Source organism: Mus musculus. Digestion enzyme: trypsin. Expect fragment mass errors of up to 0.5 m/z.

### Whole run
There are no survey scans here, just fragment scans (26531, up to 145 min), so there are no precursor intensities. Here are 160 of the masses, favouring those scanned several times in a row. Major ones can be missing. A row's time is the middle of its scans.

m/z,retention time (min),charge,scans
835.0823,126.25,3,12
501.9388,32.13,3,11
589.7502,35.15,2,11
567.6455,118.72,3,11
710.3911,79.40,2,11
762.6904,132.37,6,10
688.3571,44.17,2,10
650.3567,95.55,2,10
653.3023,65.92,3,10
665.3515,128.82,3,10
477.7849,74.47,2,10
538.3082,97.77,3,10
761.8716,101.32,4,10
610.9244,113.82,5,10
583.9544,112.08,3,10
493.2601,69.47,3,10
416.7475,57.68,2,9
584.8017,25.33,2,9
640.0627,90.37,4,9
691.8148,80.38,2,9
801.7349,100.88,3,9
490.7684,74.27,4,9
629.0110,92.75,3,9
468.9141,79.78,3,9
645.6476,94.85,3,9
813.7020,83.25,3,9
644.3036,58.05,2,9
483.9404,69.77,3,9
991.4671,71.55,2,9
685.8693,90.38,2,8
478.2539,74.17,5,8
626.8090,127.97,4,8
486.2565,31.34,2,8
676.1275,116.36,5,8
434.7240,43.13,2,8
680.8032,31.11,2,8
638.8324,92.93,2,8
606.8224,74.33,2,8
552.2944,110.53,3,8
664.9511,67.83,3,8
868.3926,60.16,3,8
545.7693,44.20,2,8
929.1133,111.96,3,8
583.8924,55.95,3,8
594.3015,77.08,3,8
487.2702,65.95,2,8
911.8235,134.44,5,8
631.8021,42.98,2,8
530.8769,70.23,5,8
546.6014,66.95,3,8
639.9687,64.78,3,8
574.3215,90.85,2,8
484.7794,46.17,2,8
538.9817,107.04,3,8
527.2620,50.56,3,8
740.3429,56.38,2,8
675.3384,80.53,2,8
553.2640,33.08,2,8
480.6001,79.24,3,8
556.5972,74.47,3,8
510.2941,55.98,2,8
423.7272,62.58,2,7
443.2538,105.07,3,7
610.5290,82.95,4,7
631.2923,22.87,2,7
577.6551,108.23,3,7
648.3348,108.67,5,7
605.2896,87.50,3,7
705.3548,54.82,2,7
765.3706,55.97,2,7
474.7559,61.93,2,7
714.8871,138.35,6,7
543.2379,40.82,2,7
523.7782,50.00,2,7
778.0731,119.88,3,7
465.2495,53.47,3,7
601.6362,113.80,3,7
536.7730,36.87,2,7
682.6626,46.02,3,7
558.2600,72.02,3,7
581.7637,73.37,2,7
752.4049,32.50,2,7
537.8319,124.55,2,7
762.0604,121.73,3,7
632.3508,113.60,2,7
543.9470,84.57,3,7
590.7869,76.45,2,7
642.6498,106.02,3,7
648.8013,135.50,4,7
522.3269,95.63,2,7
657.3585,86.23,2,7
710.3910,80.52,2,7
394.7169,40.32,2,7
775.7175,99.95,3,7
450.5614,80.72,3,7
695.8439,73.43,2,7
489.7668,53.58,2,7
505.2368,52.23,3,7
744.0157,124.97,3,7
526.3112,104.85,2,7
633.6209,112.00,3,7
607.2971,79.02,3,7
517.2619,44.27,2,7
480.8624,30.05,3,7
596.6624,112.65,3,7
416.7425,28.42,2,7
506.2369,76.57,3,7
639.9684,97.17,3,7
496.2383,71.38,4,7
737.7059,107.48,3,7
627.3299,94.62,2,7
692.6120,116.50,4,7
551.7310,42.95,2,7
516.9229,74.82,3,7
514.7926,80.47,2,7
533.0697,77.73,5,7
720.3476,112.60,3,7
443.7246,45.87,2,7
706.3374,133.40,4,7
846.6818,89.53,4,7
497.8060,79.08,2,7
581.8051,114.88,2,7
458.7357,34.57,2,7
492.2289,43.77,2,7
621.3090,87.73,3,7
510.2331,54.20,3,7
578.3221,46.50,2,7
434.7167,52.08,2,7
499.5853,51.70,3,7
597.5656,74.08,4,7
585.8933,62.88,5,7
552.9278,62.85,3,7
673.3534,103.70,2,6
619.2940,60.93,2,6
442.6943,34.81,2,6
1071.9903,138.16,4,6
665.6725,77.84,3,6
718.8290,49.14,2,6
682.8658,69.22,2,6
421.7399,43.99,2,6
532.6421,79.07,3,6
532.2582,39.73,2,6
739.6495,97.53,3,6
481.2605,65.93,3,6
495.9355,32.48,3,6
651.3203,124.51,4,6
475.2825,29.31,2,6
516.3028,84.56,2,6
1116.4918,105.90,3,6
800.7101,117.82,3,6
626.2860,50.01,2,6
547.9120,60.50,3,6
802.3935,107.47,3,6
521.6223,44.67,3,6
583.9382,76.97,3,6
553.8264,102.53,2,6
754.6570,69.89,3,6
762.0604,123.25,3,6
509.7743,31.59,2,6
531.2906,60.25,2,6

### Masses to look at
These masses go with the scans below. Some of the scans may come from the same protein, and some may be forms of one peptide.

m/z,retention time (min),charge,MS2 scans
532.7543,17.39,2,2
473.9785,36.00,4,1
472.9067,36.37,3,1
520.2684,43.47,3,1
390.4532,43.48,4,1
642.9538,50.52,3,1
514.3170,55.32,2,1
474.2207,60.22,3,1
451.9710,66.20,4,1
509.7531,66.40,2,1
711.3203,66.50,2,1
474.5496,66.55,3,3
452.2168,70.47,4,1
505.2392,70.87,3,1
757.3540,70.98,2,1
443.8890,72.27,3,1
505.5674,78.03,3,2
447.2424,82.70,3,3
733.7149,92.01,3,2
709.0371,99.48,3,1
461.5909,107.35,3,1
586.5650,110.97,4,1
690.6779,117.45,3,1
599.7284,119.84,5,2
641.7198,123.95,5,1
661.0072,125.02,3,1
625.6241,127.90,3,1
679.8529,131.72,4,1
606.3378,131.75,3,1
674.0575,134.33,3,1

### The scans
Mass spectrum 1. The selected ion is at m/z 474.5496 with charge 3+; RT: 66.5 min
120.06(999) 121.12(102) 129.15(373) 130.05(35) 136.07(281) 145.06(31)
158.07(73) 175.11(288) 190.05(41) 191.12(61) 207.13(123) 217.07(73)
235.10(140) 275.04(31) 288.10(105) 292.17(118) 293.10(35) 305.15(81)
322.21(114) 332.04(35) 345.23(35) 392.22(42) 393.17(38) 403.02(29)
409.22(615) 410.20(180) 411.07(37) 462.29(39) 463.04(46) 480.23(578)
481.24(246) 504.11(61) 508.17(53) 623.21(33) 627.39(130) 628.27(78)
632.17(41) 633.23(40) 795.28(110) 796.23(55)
Sequences that fit:
1. YKTDN[Deamidated]GDFASFR (prob. 0.98)
From: Histidine-rich glycoprotein (Hrg, Q9ESB3)
Peak identities: 175.11: y1, 322.21: y2, 409.22: y3, 480.23: y4, 627.39: y5, 292.17: b2, 508.17: b4, 623.21: b5, 795.28: b7, 158.07: y1-NH3, 305.15: y2-NH3, 392.22: y3-NH3, 462.29: y4-H2O, 275.04: b2-NH3, 120.06: Imm-F, 136.07: Imm-Y, 410.20: y3 iso1, 481.24: y4 iso1, 796.23: b7 iso1

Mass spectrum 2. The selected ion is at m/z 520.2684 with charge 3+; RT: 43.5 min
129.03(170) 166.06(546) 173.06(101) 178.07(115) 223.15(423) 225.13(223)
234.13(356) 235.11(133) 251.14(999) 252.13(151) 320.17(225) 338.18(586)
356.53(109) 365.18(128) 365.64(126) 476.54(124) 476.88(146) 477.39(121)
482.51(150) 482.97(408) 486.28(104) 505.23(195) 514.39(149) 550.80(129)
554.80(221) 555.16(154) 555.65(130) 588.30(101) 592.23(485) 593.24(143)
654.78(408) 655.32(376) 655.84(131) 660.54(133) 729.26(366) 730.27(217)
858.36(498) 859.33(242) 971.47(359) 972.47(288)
Sequences that fit:
1. LHSLHLEHSC[Carbamidomethyl]LGR (prob. 0.99)
From: Insulin-like growth factor-binding protein complex acid labile subunit (Igfals, P70389)
Peak identities: 173.06: y3^2, 505.23: y4, 592.23: y5, 729.26: y6, 365.18: y6^2, 858.36: y7, 971.47: y8, 486.28: y8^2, 554.80: y9^2, 654.78: y11^2, 482.97: y12^3, 251.14: b2, 338.18: b3, 588.30: b5, 320.17: b3-H2O, 223.15: a2, 514.39: p-H2O^3, 593.24: y5 iso1, 730.27: y6 iso1, 859.33: y7 iso1

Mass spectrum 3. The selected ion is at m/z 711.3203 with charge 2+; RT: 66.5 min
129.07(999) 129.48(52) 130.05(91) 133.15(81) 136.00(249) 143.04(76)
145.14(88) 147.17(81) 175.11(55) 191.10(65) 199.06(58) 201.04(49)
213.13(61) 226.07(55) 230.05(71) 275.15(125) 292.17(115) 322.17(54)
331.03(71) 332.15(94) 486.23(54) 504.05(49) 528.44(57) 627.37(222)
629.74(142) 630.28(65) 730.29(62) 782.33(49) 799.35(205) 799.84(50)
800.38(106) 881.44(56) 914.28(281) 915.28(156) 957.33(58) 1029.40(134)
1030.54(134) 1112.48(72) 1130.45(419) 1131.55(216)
The same neutral mass as scan 1, at another charge and at about the same time. The peaks in common include scan 1's b2, y1, y2 and y5.
Sequences that fit:
1. YKTDN[Deamidated]GDFASFR (prob. 0.98)
From: Histidine-rich glycoprotein (Hrg, Q9ESB3)
Peak identities: 175.11: y1, 322.17: y2, 627.37: y5, 799.35: y7, 1029.40: y9, 1130.45: y10, 629.74: y11^2, 292.17: b2, 782.33: y7-NH3, 1112.48: y10-H2O, 275.15: b2-NH3, 914.28: y8 or a8, 1131.55: y10 iso1

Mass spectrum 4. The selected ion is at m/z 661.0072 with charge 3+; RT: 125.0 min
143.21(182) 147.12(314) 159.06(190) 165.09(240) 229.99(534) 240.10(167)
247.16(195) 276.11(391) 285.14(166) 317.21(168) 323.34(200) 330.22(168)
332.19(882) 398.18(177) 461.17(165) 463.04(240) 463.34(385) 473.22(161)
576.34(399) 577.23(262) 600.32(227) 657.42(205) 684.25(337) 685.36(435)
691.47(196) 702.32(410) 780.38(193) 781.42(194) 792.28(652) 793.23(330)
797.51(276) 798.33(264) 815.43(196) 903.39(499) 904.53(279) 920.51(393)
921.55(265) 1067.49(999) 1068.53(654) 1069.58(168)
Sequences that fit:
1. TQSNTLGIVFQTDLMGQK (prob. 0.99)
From: Complement C1s-1 subcomponent (C1s1, Q8CG14) (or a close relative)
Peak identities: 147.12: y1, 332.19: y3, 463.34: y4, 576.34: y5, 691.47: y6, 792.28: y7, 920.51: y8, 1067.49: y9, 229.99: b2, 317.21: b3, 159.06: b3^2, 323.34: b6^2, 702.32: b7, 815.43: b8, 684.25: b7-H2O, 797.51: b8-H2O, 793.23: y7 iso1, 921.55: y8 iso1, 1068.53: y9 iso1

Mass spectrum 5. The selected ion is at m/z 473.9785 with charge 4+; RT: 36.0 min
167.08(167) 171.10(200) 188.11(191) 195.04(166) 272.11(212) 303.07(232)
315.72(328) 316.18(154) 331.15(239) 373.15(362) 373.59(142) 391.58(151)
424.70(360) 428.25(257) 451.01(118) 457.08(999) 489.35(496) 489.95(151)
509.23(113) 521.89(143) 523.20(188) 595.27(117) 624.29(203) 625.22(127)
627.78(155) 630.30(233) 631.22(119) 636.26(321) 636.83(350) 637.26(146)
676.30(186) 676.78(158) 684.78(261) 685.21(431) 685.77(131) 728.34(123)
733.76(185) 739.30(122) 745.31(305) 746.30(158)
Sequences that fit:
1. LGC[Carbamidomethyl]PPPPEGKDN[Deamidated]SDRPR (prob. 0.60)
2. LGC[Carbamidomethyl]PPPPEGKDNSDR[Deamidated]PR (prob. 0.35)
From: Histidine-rich glycoprotein (Hrg, Q9ESB3)
Peak identities for the first candidate: 272.11: y2, 428.25: y3, 630.30: y5, 315.72: y5^2, 745.31: y6, 373.15: y6^2, 523.20: y9^2, 636.26: y11^2, 685.21: y12^2, 457.08: y12^3, 489.35: y13^3, 521.89: y14^3, 171.10: b2, 331.15: b3, 424.70: b8^2, 728.34: y6-NH3, 303.07: a3, 733.76: b14^2 or y13^2, 631.22: y5 iso1, 746.30: y6 iso1

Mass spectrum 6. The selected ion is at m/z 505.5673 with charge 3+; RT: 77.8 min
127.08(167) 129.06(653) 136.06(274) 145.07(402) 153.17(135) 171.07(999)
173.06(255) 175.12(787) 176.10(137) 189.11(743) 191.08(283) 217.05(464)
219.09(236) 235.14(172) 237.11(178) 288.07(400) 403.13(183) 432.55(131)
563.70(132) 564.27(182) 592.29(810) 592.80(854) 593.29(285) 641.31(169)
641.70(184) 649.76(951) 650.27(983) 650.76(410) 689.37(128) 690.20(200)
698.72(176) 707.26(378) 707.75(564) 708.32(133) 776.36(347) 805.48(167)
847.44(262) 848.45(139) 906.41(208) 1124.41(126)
Sequences that fit:
1. TDN[Deamidated]GDFASFRVER (prob. 0.90)
From: Histidine-rich glycoprotein (Hrg, Q9ESB3)
Peak identities: 175.12: y1, 403.13: y3, 432.55: y7^2, 564.27: y9^2, 592.29: y10^2, 650.27: y11^2, 707.75: y12^2, 217.05: b2, 689.37: y5-NH3, 847.44: y7-NH3, 189.11: a2, 698.72: y12-NH3^2 or y12-H2O^2, 848.45: y7-NH3 iso1

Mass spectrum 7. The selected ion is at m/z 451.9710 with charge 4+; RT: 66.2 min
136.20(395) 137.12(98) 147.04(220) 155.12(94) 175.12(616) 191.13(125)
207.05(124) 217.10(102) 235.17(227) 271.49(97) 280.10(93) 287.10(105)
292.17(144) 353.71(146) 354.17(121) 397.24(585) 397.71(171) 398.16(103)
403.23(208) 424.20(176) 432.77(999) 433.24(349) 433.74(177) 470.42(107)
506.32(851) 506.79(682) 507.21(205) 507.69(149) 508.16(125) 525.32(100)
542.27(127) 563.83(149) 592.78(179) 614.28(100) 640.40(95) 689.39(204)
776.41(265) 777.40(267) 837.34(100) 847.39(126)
Against scan 6, this peptide measures about 290.17 Da heavier. Shared peaks include that scan's y1, y3, y7^2, y9^2 and y10^2.
Sequences that fit:
1. YKTDNGDFASFRVER (prob. 0.99)
From: Histidine-rich glycoprotein (Hrg, Q9ESB3)
Peak identities: 175.12: y1, 403.23: y3, 353.71: y5^2, 432.77: y7^2, 506.32: y8^2, 563.83: y9^2, 592.78: y10^2, 292.17: b2, 397.71: b7^2, 287.10: y2-NH3, 689.39: y5-NH3, 776.41: y6-NH3 or b7-H2O, 136.20: Imm-Y

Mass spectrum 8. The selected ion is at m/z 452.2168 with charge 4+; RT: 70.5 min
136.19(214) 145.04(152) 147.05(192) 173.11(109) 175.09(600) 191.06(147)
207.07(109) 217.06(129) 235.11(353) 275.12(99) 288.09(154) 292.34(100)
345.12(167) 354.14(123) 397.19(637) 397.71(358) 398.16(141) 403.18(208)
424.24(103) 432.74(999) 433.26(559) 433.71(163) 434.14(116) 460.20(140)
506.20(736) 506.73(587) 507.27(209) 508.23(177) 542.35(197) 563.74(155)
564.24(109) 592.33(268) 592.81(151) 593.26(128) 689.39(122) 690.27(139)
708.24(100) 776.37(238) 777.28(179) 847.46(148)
Against scan 7, the neutral mass is about 0.98 Da heavier. Recurring here: scan 7's b2, y1, y3, y7^2, y8^2, y9^2 and y10^2.
Sequences that fit:
1. YKTDN[Deamidated]GDFASFRVER (prob. 0.90)
From: Histidine-rich glycoprotein (Hrg, Q9ESB3)
Peak identities: 175.09: y1, 403.18: y3, 397.19: y6^2, 432.74: y7^2, 506.20: y8^2, 563.74: y9^2, 592.33: y10^2, 292.34: b2, 689.39: y5-NH3, 776.37: y6-NH3, 275.12: b2-NH3

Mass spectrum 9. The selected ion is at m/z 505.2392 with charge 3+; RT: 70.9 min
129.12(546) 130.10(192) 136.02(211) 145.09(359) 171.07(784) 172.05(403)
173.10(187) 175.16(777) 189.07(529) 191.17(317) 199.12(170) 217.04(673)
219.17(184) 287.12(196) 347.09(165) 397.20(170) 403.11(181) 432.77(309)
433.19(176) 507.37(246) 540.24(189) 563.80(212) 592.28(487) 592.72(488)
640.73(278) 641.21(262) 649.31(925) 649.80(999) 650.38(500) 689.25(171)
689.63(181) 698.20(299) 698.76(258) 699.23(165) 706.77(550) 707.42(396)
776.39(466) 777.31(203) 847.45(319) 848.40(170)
Compared with scan 6, the neutral mass is about 0.98 Da lighter. Shared peaks include that scan's b2, y1, y3, y7^2, y9^2, y10^2 and y11^2.
Sequences that fit:
1. TDNGDFASFRVER (prob. 0.99)
From: Histidine-rich glycoprotein (Hrg, Q9ESB3)
Peak identities: 175.16: y1, 403.11: y3, 397.20: y6^2, 432.77: y7^2, 563.80: y9^2, 592.72: y10^2, 649.80: y11^2, 706.77: y12^2, 217.04: b2, 287.12: y2-NH3, 199.12: b2-H2O, 189.07: a2

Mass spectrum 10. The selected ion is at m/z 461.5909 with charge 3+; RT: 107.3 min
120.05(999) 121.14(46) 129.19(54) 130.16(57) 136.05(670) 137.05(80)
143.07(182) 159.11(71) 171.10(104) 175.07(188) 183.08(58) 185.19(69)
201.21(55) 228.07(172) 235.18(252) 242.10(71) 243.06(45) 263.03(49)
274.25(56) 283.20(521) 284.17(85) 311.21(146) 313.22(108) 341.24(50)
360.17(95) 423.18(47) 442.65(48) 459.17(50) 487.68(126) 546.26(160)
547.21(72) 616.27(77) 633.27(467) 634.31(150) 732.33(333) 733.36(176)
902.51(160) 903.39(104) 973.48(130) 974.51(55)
Sequences that fit:
1. FYVAGLVSWGKR (prob. 0.99)
From: Complement C1s-1 subcomponent (C1s1, Q8CG14)
Peak identities: 175.07: y1, 360.17: y3, 546.26: y4, 633.27: y5, 732.33: y6, 423.18: y7^2, 902.51: y8, 973.48: y9, 487.68: y9^2, 311.21: b2, 616.27: y5-NH3, 283.20: a2, 120.05: Imm-F, 136.05: Imm-Y, 159.11: Imm-W, 547.21: y4 iso1, 634.31: y5 iso1, 733.36: y6 iso1, 903.39: y8 iso1, 974.51: y9 iso1

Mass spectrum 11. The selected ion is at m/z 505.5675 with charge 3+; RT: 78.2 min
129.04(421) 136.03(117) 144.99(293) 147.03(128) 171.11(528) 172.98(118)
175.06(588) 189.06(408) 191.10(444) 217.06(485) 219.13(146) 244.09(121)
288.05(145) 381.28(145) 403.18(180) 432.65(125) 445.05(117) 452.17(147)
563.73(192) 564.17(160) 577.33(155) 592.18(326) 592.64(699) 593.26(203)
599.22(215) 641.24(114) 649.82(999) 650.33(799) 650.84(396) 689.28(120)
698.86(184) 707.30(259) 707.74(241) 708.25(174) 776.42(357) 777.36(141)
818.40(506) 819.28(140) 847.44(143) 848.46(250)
The same precursor as scan 6 and at about the same time. The peaks in common include that scan's b2, y1, y3, y7^2, y10^2, y11^2 and y12^2.
Sequences that fit:
1. TDN[Deamidated]GDFASFRVER (prob. 0.85)
From: Histidine-rich glycoprotein (Hrg, Q9ESB3)
Peak identities: 175.06: y1, 403.18: y3, 432.65: y7^2, 563.73: y9^2, 592.64: y10^2, 649.82: y11^2, 707.30: y12^2, 217.06: b2, 689.28: y5-NH3, 847.44: y7-NH3, 189.06: a2

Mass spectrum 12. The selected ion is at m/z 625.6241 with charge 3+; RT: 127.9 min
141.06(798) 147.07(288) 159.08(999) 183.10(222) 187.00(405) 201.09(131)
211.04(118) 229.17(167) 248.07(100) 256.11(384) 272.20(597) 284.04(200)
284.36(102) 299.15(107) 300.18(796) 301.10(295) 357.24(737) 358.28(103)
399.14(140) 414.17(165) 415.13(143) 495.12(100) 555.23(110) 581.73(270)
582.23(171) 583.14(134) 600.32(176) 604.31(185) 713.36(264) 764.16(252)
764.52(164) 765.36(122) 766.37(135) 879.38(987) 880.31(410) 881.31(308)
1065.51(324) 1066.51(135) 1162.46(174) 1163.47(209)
Sequences that fit:
1. LWLDANPWDC[Carbamidomethyl]SC[Carbamidomethyl]PLK (prob. 0.99)
From: Insulin-like growth factor-binding protein complex acid labile subunit (Igfals, P70389)
Peak identities: 147.07: y1, 357.24: y3, 604.31: y5, 879.38: y7, 1065.51: y8, 1162.46: y9, 581.73: y9^2, 300.18: b2, 713.36: b6, 272.20: a2, 159.08: Imm-W, 358.28: y3 iso1, 880.31: y7 iso1, 1066.51: y8 iso1

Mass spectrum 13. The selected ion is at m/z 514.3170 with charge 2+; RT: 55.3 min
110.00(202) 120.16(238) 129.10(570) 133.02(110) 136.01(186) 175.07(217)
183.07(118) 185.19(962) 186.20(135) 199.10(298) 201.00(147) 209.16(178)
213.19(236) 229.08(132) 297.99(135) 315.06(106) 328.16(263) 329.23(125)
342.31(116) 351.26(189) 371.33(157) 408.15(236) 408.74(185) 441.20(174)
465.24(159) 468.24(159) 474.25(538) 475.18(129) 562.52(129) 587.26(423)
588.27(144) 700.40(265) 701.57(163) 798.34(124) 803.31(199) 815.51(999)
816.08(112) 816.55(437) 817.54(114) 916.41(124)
Sequences that fit:
1. VLDLINKGR (prob. 0.99)
From: Histidine-rich glycoprotein (Hrg, Q9ESB3)
Peak identities: 175.07: y1, 474.25: y4, 587.26: y5, 700.40: y6, 815.51: y7, 408.15: y7^2, 213.19: b2, 328.16: b3, 441.20: b4, 185.19: a2, 475.18: y4 iso1, 588.27: y5 iso1

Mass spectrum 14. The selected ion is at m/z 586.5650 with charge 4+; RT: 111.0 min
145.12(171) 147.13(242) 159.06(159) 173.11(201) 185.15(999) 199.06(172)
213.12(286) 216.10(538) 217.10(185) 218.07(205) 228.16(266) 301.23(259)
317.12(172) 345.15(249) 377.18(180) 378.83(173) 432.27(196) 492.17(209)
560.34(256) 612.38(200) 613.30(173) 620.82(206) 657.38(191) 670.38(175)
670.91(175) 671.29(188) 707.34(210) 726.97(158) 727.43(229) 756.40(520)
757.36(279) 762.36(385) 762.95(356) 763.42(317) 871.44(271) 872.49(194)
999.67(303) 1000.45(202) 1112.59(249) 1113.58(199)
Sequences that fit:
1. TNFDNDIALVQLKDPVKMGPK (prob. 0.99)
From: Complement C1s-1 subcomponent (C1s1, Q8CG14) (or a close relative)
Peak identities: 147.13: y1, 301.23: y3, 432.27: y4, 560.34: y5, 756.40: y7, 378.83: y7^2, 871.44: y8, 999.67: y9, 620.82: y11^2, 670.38: y12^2, 726.97: y13^2, 762.36: y14^2, 216.10: b2, 707.34: b6, 199.06: b2-NH3, 345.15: b3-H2O, 1112.59: y10 or y20-H2O^2, 757.36: y7 iso1, 872.49: y8 iso1

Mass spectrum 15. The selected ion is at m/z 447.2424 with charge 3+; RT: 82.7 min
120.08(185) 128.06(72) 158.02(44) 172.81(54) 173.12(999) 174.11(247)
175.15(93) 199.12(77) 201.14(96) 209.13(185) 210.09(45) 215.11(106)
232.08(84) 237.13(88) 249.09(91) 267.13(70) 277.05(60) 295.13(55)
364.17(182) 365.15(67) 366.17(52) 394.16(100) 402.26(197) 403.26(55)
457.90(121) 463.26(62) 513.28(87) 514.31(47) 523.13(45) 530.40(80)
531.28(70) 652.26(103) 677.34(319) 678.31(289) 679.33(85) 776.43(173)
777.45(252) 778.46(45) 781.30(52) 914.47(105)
Sequences that fit:
1. SLPEHVFQGLGR (prob. 0.99)
From: Insulin-like growth factor-binding protein complex acid labile subunit (Igfals, P70389)
Peak identities: 175.15: y1, 232.08: y2, 402.26: y4, 530.40: y5, 677.34: y6, 776.43: y7, 201.14: b2, 158.02: y1-NH3, 215.11: y2-NH3, 173.12: a2, 513.28: y5-NH3 or y9-NH3^2, 120.08: Imm-F, 403.26: y4 iso1

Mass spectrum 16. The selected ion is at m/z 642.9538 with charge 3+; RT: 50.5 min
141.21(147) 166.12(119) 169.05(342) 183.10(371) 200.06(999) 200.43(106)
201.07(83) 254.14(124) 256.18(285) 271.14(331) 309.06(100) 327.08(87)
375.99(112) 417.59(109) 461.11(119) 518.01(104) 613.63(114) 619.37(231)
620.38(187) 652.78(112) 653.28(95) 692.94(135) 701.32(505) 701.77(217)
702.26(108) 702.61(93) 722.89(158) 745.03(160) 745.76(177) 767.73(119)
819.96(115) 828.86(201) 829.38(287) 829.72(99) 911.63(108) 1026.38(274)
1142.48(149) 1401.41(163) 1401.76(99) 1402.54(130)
Sequences that fit:
1. AQAPASPYN[Deamidated]DYEGRKGDS (prob. 0.85)
From: Retinoic acid-induced protein 3 (Gprc5a, Q8BHL4)
Peak identities: 619.37: y6, 1026.38: y9, 652.78: y11^2, 1401.41: y12, 701.32: y12^2, 745.03: y13^2, 828.86: y15^2, 200.06: b2, 271.14: b3, 911.63: b17^2, 819.96: y15-H2O^2, 183.10: b2-NH3, 254.14: b3-NH3

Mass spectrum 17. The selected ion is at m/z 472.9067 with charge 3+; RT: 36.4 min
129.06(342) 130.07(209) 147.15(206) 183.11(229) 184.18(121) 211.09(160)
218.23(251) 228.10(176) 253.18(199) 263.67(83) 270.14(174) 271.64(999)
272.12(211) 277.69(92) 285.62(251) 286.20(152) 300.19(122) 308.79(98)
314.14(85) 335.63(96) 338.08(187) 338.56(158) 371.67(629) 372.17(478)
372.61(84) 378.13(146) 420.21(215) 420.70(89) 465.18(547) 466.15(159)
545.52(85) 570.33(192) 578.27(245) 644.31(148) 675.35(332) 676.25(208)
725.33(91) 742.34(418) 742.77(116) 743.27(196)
Sequences that fit:
1. LRYHGDPISC[Carbamidomethyl]AK (prob. 0.99)
From: Complement C1s-1 subcomponent (C1s1, Q8CG14)
Peak identities: 147.15: y1, 218.23: y2, 378.13: y3, 465.18: y4, 578.27: y5, 675.35: y6, 338.08: y6^2, 270.14: b2, 570.33: b4, 285.62: b4^2, 314.14: b5^2, 742.34: b6, 371.67: b6^2, 420.21: b7^2, 129.06: y1-H2O, 253.18: b2-NH3, 466.15: y4 iso1

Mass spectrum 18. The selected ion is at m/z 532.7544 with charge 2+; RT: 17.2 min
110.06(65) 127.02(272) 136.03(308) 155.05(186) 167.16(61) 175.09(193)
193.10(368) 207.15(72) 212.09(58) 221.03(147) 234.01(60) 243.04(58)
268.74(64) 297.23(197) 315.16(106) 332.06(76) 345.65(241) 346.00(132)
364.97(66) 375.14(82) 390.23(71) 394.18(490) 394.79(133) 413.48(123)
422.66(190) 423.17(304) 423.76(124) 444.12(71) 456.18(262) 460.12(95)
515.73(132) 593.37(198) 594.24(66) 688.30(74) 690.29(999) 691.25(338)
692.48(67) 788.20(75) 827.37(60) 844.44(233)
Sequences that fit:
1. GYGPPHGHSR (prob. 0.99)
From: Histidine-rich glycoprotein (Hrg, Q9ESB3)
Peak identities: 175.09: y1, 456.18: y4, 593.37: y5, 297.23: y5^2, 690.29: y6, 345.65: y6^2, 394.18: y7^2, 844.44: y8, 423.17: y8^2, 221.03: b2, 375.14: b4, 827.37: y8-NH3, 193.10: a2, 444.12: a5, 110.06: Imm-H, 136.03: Imm-Y, 594.24: y5 iso1, 691.25: y6 iso1

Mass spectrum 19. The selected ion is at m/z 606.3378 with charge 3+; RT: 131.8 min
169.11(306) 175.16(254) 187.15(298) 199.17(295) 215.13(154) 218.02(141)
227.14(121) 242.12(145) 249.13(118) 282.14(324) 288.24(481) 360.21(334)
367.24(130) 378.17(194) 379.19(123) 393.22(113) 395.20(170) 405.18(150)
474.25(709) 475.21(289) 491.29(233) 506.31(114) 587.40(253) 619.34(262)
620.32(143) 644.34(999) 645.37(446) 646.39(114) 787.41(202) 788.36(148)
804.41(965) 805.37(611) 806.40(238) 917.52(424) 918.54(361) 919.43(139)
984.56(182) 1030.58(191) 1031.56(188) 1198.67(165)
Sequences that fit:
1. LTYLQPALLC[Carbamidomethyl]GLGELR (prob. 0.99)
From: Insulin-like growth factor-binding protein complex acid labile subunit (Igfals, P70389)
Peak identities: 175.16: y1, 288.24: y2, 474.25: y4, 587.40: y5, 644.34: y6, 804.41: y7, 917.52: y8, 1030.58: y9, 1198.67: y11, 215.13: b2, 378.17: b3, 491.29: b4, 619.34: b5, 787.41: b7, 360.21: b3-H2O, 187.15: a2, 475.21: y4 iso1, 645.37: y6 iso1, 805.37: y7 iso1

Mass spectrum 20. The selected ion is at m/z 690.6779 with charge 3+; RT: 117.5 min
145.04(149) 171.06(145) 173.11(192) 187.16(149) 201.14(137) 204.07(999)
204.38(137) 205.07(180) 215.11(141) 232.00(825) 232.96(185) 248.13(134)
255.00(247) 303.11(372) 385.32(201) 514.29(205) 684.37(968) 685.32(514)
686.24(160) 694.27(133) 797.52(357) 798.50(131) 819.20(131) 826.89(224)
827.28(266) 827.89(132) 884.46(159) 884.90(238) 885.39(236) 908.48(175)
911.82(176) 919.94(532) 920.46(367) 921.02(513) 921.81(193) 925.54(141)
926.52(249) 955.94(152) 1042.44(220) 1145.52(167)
Sequences that fit:
1. C[Carbamidomethyl]AAN[Deamidated]GRWVNDQLGIELPR (prob. 0.85)
2. C[Carbamidomethyl]AANGRWVN[Deamidated]DQLGIELPR (prob. 0.10)
From: Complement C1s-1 subcomponent (C1s1, Q8CG14) (or a close relative)
Peak identities for the first candidate: 385.32: y3, 514.29: y4, 684.37: y6, 797.52: y7, 925.54: y8, 827.28: y14^2, 884.90: y15^2, 919.94: y16^2, 955.94: y17^2, 232.00: b2, 303.11: b3, 1145.52: b10, 694.27: b12^2, 908.48: y8-NH3, 204.07: a2, 685.32: y6 iso1

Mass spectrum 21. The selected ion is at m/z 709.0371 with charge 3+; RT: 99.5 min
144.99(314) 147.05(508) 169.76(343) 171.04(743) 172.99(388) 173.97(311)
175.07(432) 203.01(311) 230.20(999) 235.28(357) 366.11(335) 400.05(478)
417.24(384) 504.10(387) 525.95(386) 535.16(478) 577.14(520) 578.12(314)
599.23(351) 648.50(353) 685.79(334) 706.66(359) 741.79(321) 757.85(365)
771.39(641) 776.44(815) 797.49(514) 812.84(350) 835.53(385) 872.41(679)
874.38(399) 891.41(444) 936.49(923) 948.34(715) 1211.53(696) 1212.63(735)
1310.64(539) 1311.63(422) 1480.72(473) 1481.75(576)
Compared with scan 4, the neutral mass is about 144.09 Da heavier. The peaks in common include scan 4's b2 and y1. Moved by the same mass: scan 4's y6 to 835.53 (y7 here), y7 to 936.49 (y8 here), y9 to 1211.53 (y10 here).
Sequences that fit:
1. TQSNTLGIVFQTDLM[Oxidation]GQKK (prob. 0.90)
From: Complement C1s-1 subcomponent (C1s1, Q8CG14) (or a close relative)
Peak identities: 147.05: y1, 835.53: y7, 936.49: y8, 1211.53: y10, 1310.64: y11, 1480.72: y13, 797.49: y14^2, 948.34: y17^2, 230.20: b2, 1311.63: y11 iso1

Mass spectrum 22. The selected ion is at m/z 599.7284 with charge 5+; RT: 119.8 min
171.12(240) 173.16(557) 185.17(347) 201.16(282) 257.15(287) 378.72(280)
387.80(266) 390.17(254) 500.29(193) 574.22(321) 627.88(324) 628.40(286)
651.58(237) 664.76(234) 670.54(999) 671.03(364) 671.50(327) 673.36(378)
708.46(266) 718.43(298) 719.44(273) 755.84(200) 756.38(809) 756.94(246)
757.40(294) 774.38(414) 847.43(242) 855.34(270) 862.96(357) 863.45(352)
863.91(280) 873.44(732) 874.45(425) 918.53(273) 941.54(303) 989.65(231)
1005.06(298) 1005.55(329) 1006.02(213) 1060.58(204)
Sequences that fit: unknown

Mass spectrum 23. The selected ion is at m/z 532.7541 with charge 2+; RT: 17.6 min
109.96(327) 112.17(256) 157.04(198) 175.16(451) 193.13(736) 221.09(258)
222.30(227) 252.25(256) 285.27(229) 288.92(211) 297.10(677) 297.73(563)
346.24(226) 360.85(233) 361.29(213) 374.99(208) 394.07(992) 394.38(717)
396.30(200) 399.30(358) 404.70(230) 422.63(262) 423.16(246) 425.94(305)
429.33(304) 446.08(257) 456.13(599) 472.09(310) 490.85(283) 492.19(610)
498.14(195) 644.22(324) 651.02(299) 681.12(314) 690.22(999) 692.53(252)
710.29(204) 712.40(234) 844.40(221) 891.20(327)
The same precursor as scan 18 and at about the same time. Recurring here: scan 18's b2, b4, y1, y4, y5^2, y6, y7^2 and y8.
Sequences that fit:
1. GYGPPHGHSR (prob. 0.99)
From: Histidine-rich glycoprotein (Hrg, Q9ESB3)
Peak identities: 175.16: y1, 399.30: y3, 456.13: y4, 297.10: y5^2, 690.22: y6, 394.07: y7^2, 844.40: y8, 422.63: y8^2, 221.09: b2, 374.99: b4, 472.09: b5, 157.04: y1-H2O, 193.13: a2, 109.96: Imm-H

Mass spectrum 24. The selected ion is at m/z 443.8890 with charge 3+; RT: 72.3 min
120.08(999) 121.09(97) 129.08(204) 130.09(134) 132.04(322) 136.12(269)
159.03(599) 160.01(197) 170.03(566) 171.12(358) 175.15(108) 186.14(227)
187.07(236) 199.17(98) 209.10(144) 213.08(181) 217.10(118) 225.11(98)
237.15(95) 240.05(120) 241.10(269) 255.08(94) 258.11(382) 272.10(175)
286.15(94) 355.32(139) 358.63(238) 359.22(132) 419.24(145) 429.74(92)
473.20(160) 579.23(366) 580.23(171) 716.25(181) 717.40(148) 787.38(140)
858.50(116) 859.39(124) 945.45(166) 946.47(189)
Sequences that fit:
1. WVVSAAHC[Carbamidomethyl]FPR (prob. 0.99)
From: Prostasin (Prss8, Q9ESD1)
Peak identities: 175.15: y1, 419.24: y3, 579.23: y4, 716.25: y5, 358.63: y5^2, 787.38: y6, 858.50: y7, 429.74: y7^2, 945.45: y8, 473.20: y8^2, 286.15: b2, 258.11: a2, 272.10: y2 or b5^2, 120.08: Imm-F, 159.03: Imm-W, 580.23: y4 iso1

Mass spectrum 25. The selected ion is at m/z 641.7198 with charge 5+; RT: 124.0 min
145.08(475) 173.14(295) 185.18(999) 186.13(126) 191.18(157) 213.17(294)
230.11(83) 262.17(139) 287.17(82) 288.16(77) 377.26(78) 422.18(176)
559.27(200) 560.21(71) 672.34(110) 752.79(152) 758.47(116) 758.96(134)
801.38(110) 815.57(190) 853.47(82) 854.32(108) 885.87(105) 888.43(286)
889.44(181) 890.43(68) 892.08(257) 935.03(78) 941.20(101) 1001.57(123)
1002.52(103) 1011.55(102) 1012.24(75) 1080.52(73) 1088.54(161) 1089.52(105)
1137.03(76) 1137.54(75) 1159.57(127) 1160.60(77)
Sequences that fit: unknown

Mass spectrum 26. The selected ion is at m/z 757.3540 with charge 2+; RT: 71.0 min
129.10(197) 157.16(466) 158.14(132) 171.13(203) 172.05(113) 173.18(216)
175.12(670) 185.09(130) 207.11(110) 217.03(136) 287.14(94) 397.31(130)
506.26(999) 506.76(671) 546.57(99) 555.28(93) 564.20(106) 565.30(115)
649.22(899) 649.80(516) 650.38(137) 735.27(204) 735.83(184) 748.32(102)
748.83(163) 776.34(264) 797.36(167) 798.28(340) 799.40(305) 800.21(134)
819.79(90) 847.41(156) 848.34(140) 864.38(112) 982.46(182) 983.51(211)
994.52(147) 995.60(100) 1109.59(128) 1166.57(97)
The same neutral mass as scan 9, at another charge and at about the same time. Recurring here: scan 9's b2, y1 and y6^2.
Sequences that fit:
1. TDNGDFASFRVER (prob. 0.99)
From: Histidine-rich glycoprotein (Hrg, Q9ESB3)
Peak identities: 175.12: y1, 397.31: y6^2, 864.38: y7, 506.26: y8^2, 649.22: y11^2, 217.03: b2, 157.16: y1-H2O, 287.14: y2-NH3, 776.34: y6-NH3, 847.41: y7-NH3, 994.52: y8-NH3, 1109.59: y9-NH3, 1166.57: y10-NH3, 748.32: p-H2O^2, 995.60: y8-NH3 iso1

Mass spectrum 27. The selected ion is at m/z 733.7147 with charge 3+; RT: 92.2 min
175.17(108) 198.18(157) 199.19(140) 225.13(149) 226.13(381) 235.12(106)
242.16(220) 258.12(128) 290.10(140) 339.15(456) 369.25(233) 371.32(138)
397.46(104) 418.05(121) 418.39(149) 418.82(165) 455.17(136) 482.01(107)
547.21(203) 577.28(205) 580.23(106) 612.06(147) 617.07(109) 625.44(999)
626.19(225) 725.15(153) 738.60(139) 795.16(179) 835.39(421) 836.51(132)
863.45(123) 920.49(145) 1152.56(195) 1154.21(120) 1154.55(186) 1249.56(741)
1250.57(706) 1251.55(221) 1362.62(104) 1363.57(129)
Sequences that fit:
1. LQEGALPQLPPGYPPHSGANR (prob. 0.99)
From: Histidine-rich glycoprotein (Hrg, Q9ESB3)
Peak identities: 175.17: y1, 835.39: y8, 418.39: y8^2, 1152.56: y11, 1249.56: y12, 625.44: y12^2, 1362.62: y13, 455.17: y13^3, 242.16: b2, 371.32: b3, 920.49: b18^2, 225.13: b2-NH3, 836.51: y8 iso1, 1250.57: y12 iso1

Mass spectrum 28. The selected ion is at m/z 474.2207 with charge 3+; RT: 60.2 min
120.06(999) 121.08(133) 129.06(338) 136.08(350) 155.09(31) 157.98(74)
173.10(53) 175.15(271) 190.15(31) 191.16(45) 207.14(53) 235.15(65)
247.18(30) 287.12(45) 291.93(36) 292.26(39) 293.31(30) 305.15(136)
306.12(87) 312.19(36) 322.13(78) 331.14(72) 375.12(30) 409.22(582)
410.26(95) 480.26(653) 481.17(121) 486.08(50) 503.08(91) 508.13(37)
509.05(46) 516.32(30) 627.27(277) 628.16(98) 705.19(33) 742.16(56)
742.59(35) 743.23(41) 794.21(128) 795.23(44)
Compared with scan 3, the neutral mass is about 0.99 Da lighter. Shared peaks include that scan's b2, y1, y2 and y5.
Sequences that fit:
1. YKTDNGDFASFR (prob. 0.99)
From: Histidine-rich glycoprotein (Hrg, Q9ESB3)
Peak identities: 175.15: y1, 322.13: y2, 409.22: y3, 480.26: y4, 627.27: y5, 742.16: y6, 292.26: b2, 508.13: b4, 794.21: b7, 305.15: y2-NH3, 375.12: b3-H2O, 120.06: Imm-F, 136.08: Imm-Y, 410.26: y3 iso1, 481.17: y4 iso1, 628.16: y5 iso1, 795.23: b7 iso1

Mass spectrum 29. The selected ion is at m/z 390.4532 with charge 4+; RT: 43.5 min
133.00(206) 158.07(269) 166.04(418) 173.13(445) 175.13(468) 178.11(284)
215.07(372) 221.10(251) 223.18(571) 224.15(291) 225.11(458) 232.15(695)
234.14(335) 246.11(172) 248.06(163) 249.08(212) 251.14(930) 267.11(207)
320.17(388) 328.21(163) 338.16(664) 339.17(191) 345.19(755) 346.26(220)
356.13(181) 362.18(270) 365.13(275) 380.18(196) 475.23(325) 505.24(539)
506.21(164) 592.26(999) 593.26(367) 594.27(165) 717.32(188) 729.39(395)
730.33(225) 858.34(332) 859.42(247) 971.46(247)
Same neutral mass as scan 2, at another charge and at about the same time. Recurring here: that scan's b3, y3^2, y4, y5, y6, y6^2, y7 and y8.
Sequences that fit:
1. LHSLHLEHSC[Carbamidomethyl]LGR (prob. 0.99)
From: Insulin-like growth factor-binding protein complex acid labile subunit (Igfals, P70389)
Peak identities: 175.13: y1, 232.15: y2, 345.19: y3, 173.13: y3^2, 505.24: y4, 592.26: y5, 729.39: y6, 365.13: y6^2, 858.34: y7, 971.46: y8, 251.14: b2, 338.16: b3, 158.07: y1-NH3, 215.07: y2-NH3, 328.21: y3-NH3, 356.13: y6-H2O^2, 320.17: b3-H2O, 475.23: b8-H2O^2, 223.18: a2, 506.21: y4 iso1, 593.26: y5 iso1, 730.33: y6 iso1

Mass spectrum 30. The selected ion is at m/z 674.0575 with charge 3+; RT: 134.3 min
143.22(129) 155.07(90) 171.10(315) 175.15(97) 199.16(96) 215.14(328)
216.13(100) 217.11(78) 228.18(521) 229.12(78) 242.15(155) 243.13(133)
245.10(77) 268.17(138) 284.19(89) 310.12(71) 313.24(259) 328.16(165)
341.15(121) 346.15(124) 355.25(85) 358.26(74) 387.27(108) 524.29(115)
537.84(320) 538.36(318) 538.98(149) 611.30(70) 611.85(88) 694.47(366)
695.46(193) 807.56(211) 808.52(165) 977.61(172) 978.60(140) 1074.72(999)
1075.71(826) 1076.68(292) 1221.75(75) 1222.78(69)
Sequences that fit:
1. VAGLLEDTFPGLLGLHVLR (prob. 0.99)
From: Insulin-like growth factor-binding protein complex acid labile subunit (Igfals, P70389)
Peak identities: 175.15: y1, 387.27: y3, 524.29: y4, 694.47: y6, 807.56: y7, 977.61: y9, 1074.72: y10, 537.84: y10^2, 1221.75: y11, 611.85: y11^2, 171.10: b2, 228.18: b3, 341.15: b4, 313.24: a4, 695.46: y6 iso1, 1075.71: y10 iso1, 1222.78: y11 iso1

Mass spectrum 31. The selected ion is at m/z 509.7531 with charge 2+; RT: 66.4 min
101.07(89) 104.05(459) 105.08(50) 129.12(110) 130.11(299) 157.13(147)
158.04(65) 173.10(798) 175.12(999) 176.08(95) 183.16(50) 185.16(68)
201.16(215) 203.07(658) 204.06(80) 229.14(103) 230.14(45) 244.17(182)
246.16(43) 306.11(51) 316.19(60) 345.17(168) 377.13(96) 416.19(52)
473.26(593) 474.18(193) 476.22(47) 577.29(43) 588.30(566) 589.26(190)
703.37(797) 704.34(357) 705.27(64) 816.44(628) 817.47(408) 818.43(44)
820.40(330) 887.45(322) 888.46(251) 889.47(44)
Sequences that fit: no reliable match

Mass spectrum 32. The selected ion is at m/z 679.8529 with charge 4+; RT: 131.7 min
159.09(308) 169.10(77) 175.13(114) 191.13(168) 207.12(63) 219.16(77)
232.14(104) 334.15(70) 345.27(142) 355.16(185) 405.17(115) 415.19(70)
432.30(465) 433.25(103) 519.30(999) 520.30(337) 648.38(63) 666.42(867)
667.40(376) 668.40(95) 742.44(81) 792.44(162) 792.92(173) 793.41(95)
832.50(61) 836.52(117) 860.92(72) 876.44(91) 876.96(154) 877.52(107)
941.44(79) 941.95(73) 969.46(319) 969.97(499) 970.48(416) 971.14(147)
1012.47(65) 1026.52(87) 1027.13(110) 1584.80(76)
Sequences that fit:
1. AFWLDLSHNRLETPAEGLFSSLGR (prob. 0.99)
From: Insulin-like growth factor-binding protein complex acid labile subunit (Igfals, P70389)
Peak identities: 175.13: y1, 232.14: y2, 345.27: y3, 432.30: y4, 519.30: y5, 666.42: y6, 334.15: y6^2, 836.52: y8, 219.16: b2, 405.17: b3, 970.48: b8, 792.44: b13^2, 876.44: b15^2, 941.44: b16^2, 969.97: b17^2, 415.19: y4-NH3, 648.38: y6-H2O, 191.13: a2, 159.09: Imm-W, 433.25: y4 iso1, 520.30: y5 iso1, 667.40: y6 iso1

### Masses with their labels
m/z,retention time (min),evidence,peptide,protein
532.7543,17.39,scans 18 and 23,GYGPPHGHSR,Hrg
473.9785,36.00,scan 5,LGC[Carbamidomethyl]PPPPEGKDN[Deamidated]SDRPR (site uncertain),Hrg
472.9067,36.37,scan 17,LRYHGDPISC[Carbamidomethyl]AK,C1s1
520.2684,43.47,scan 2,LHSLHLEHSC[Carbamidomethyl]LGR,Igfals
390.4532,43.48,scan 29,LHSLHLEHSC[Carbamidomethyl]LGR,Igfals
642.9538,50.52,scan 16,AQAPASPYN[Deamidated]DYEGRKGDS,Gprc5a
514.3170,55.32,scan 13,VLDLINKGR,Hrg
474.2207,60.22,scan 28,YKTDNGDFASFR,Hrg
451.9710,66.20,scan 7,YKTDNGDFASFRVER,Hrg
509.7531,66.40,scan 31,unknown,-
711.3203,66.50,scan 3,YKTDN[Deamidated]GDFASFR,Hrg
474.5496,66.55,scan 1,YKTDN[Deamidated]GDFASFR,Hrg
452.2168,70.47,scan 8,YKTDN[Deamidated]GDFASFRVER,Hrg
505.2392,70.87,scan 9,TDNGDFASFRVER,Hrg
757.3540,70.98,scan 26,TDNGDFASFRVER,Hrg
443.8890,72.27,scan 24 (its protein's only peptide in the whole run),WVVSAAHC[Carbamidomethyl]FPR,Prss8 (rests on one peptide)
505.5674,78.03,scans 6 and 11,TDN[Deamidated]GDFASFRVER,Hrg
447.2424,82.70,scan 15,SLPEHVFQGLGR,Igfals
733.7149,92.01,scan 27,LQEGALPQLPPGYPPHSGANR,Hrg
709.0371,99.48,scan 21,TQSNTLGIVFQTDLM[Oxidation]GQKK,C1s1 (or a close relative)
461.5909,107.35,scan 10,FYVAGLVSWGKR,C1s1
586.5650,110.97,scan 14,TNFDNDIALVQLKDPVKMGPK,C1s1 (or a close relative)
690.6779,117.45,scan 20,C[Carbamidomethyl]AAN[Deamidated]GRWVNDQLGIELPR (site uncertain),C1s1 (or a close relative)
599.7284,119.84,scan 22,unknown,-
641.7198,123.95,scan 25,unknown,-
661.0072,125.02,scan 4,TQSNTLGIVFQTDLMGQK,C1s1 (or a close relative)
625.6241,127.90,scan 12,LWLDANPWDC[Carbamidomethyl]SC[Carbamidomethyl]PLK,Igfals
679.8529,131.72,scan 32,AFWLDLSHNRLETPAEGLFSSLGR,Igfals
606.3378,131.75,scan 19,LTYLQPALLC[Carbamidomethyl]GLGELR,Igfals
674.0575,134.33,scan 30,VAGLLEDTFPGLLGLHVLR,Igfals

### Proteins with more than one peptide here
- Scans 1, 3, 5, 6, 7, 8, 9, 11, 13, 18, 23, 26, 27 and 28: 7 peptides of Histidine-rich glycoprotein (Hrg, Q9ESB3). These scans cover residues 34-42, 163-177, 286-323 and 430-439 of its 525 residues.
- Scans 2, 12, 15, 19, 29, 30 and 32: 6 peptides of Insulin-like growth factor-binding protein complex acid labile subunit (Igfals, P70389). These scans cover residues 206-221, 278-296, 376-400, 484-507 and 530-544 of its 603 residues.
- Scans 4, 10, 14, 17, 20 and 21: 6 peptides of Complement C1s-1 subcomponent (C1s1, Q8CG14). These scans cover residues 263-281, 285-296, 403-420, 524-544 and 647-658 of its 688 residues. 4 of the peptides could also come from a close relative.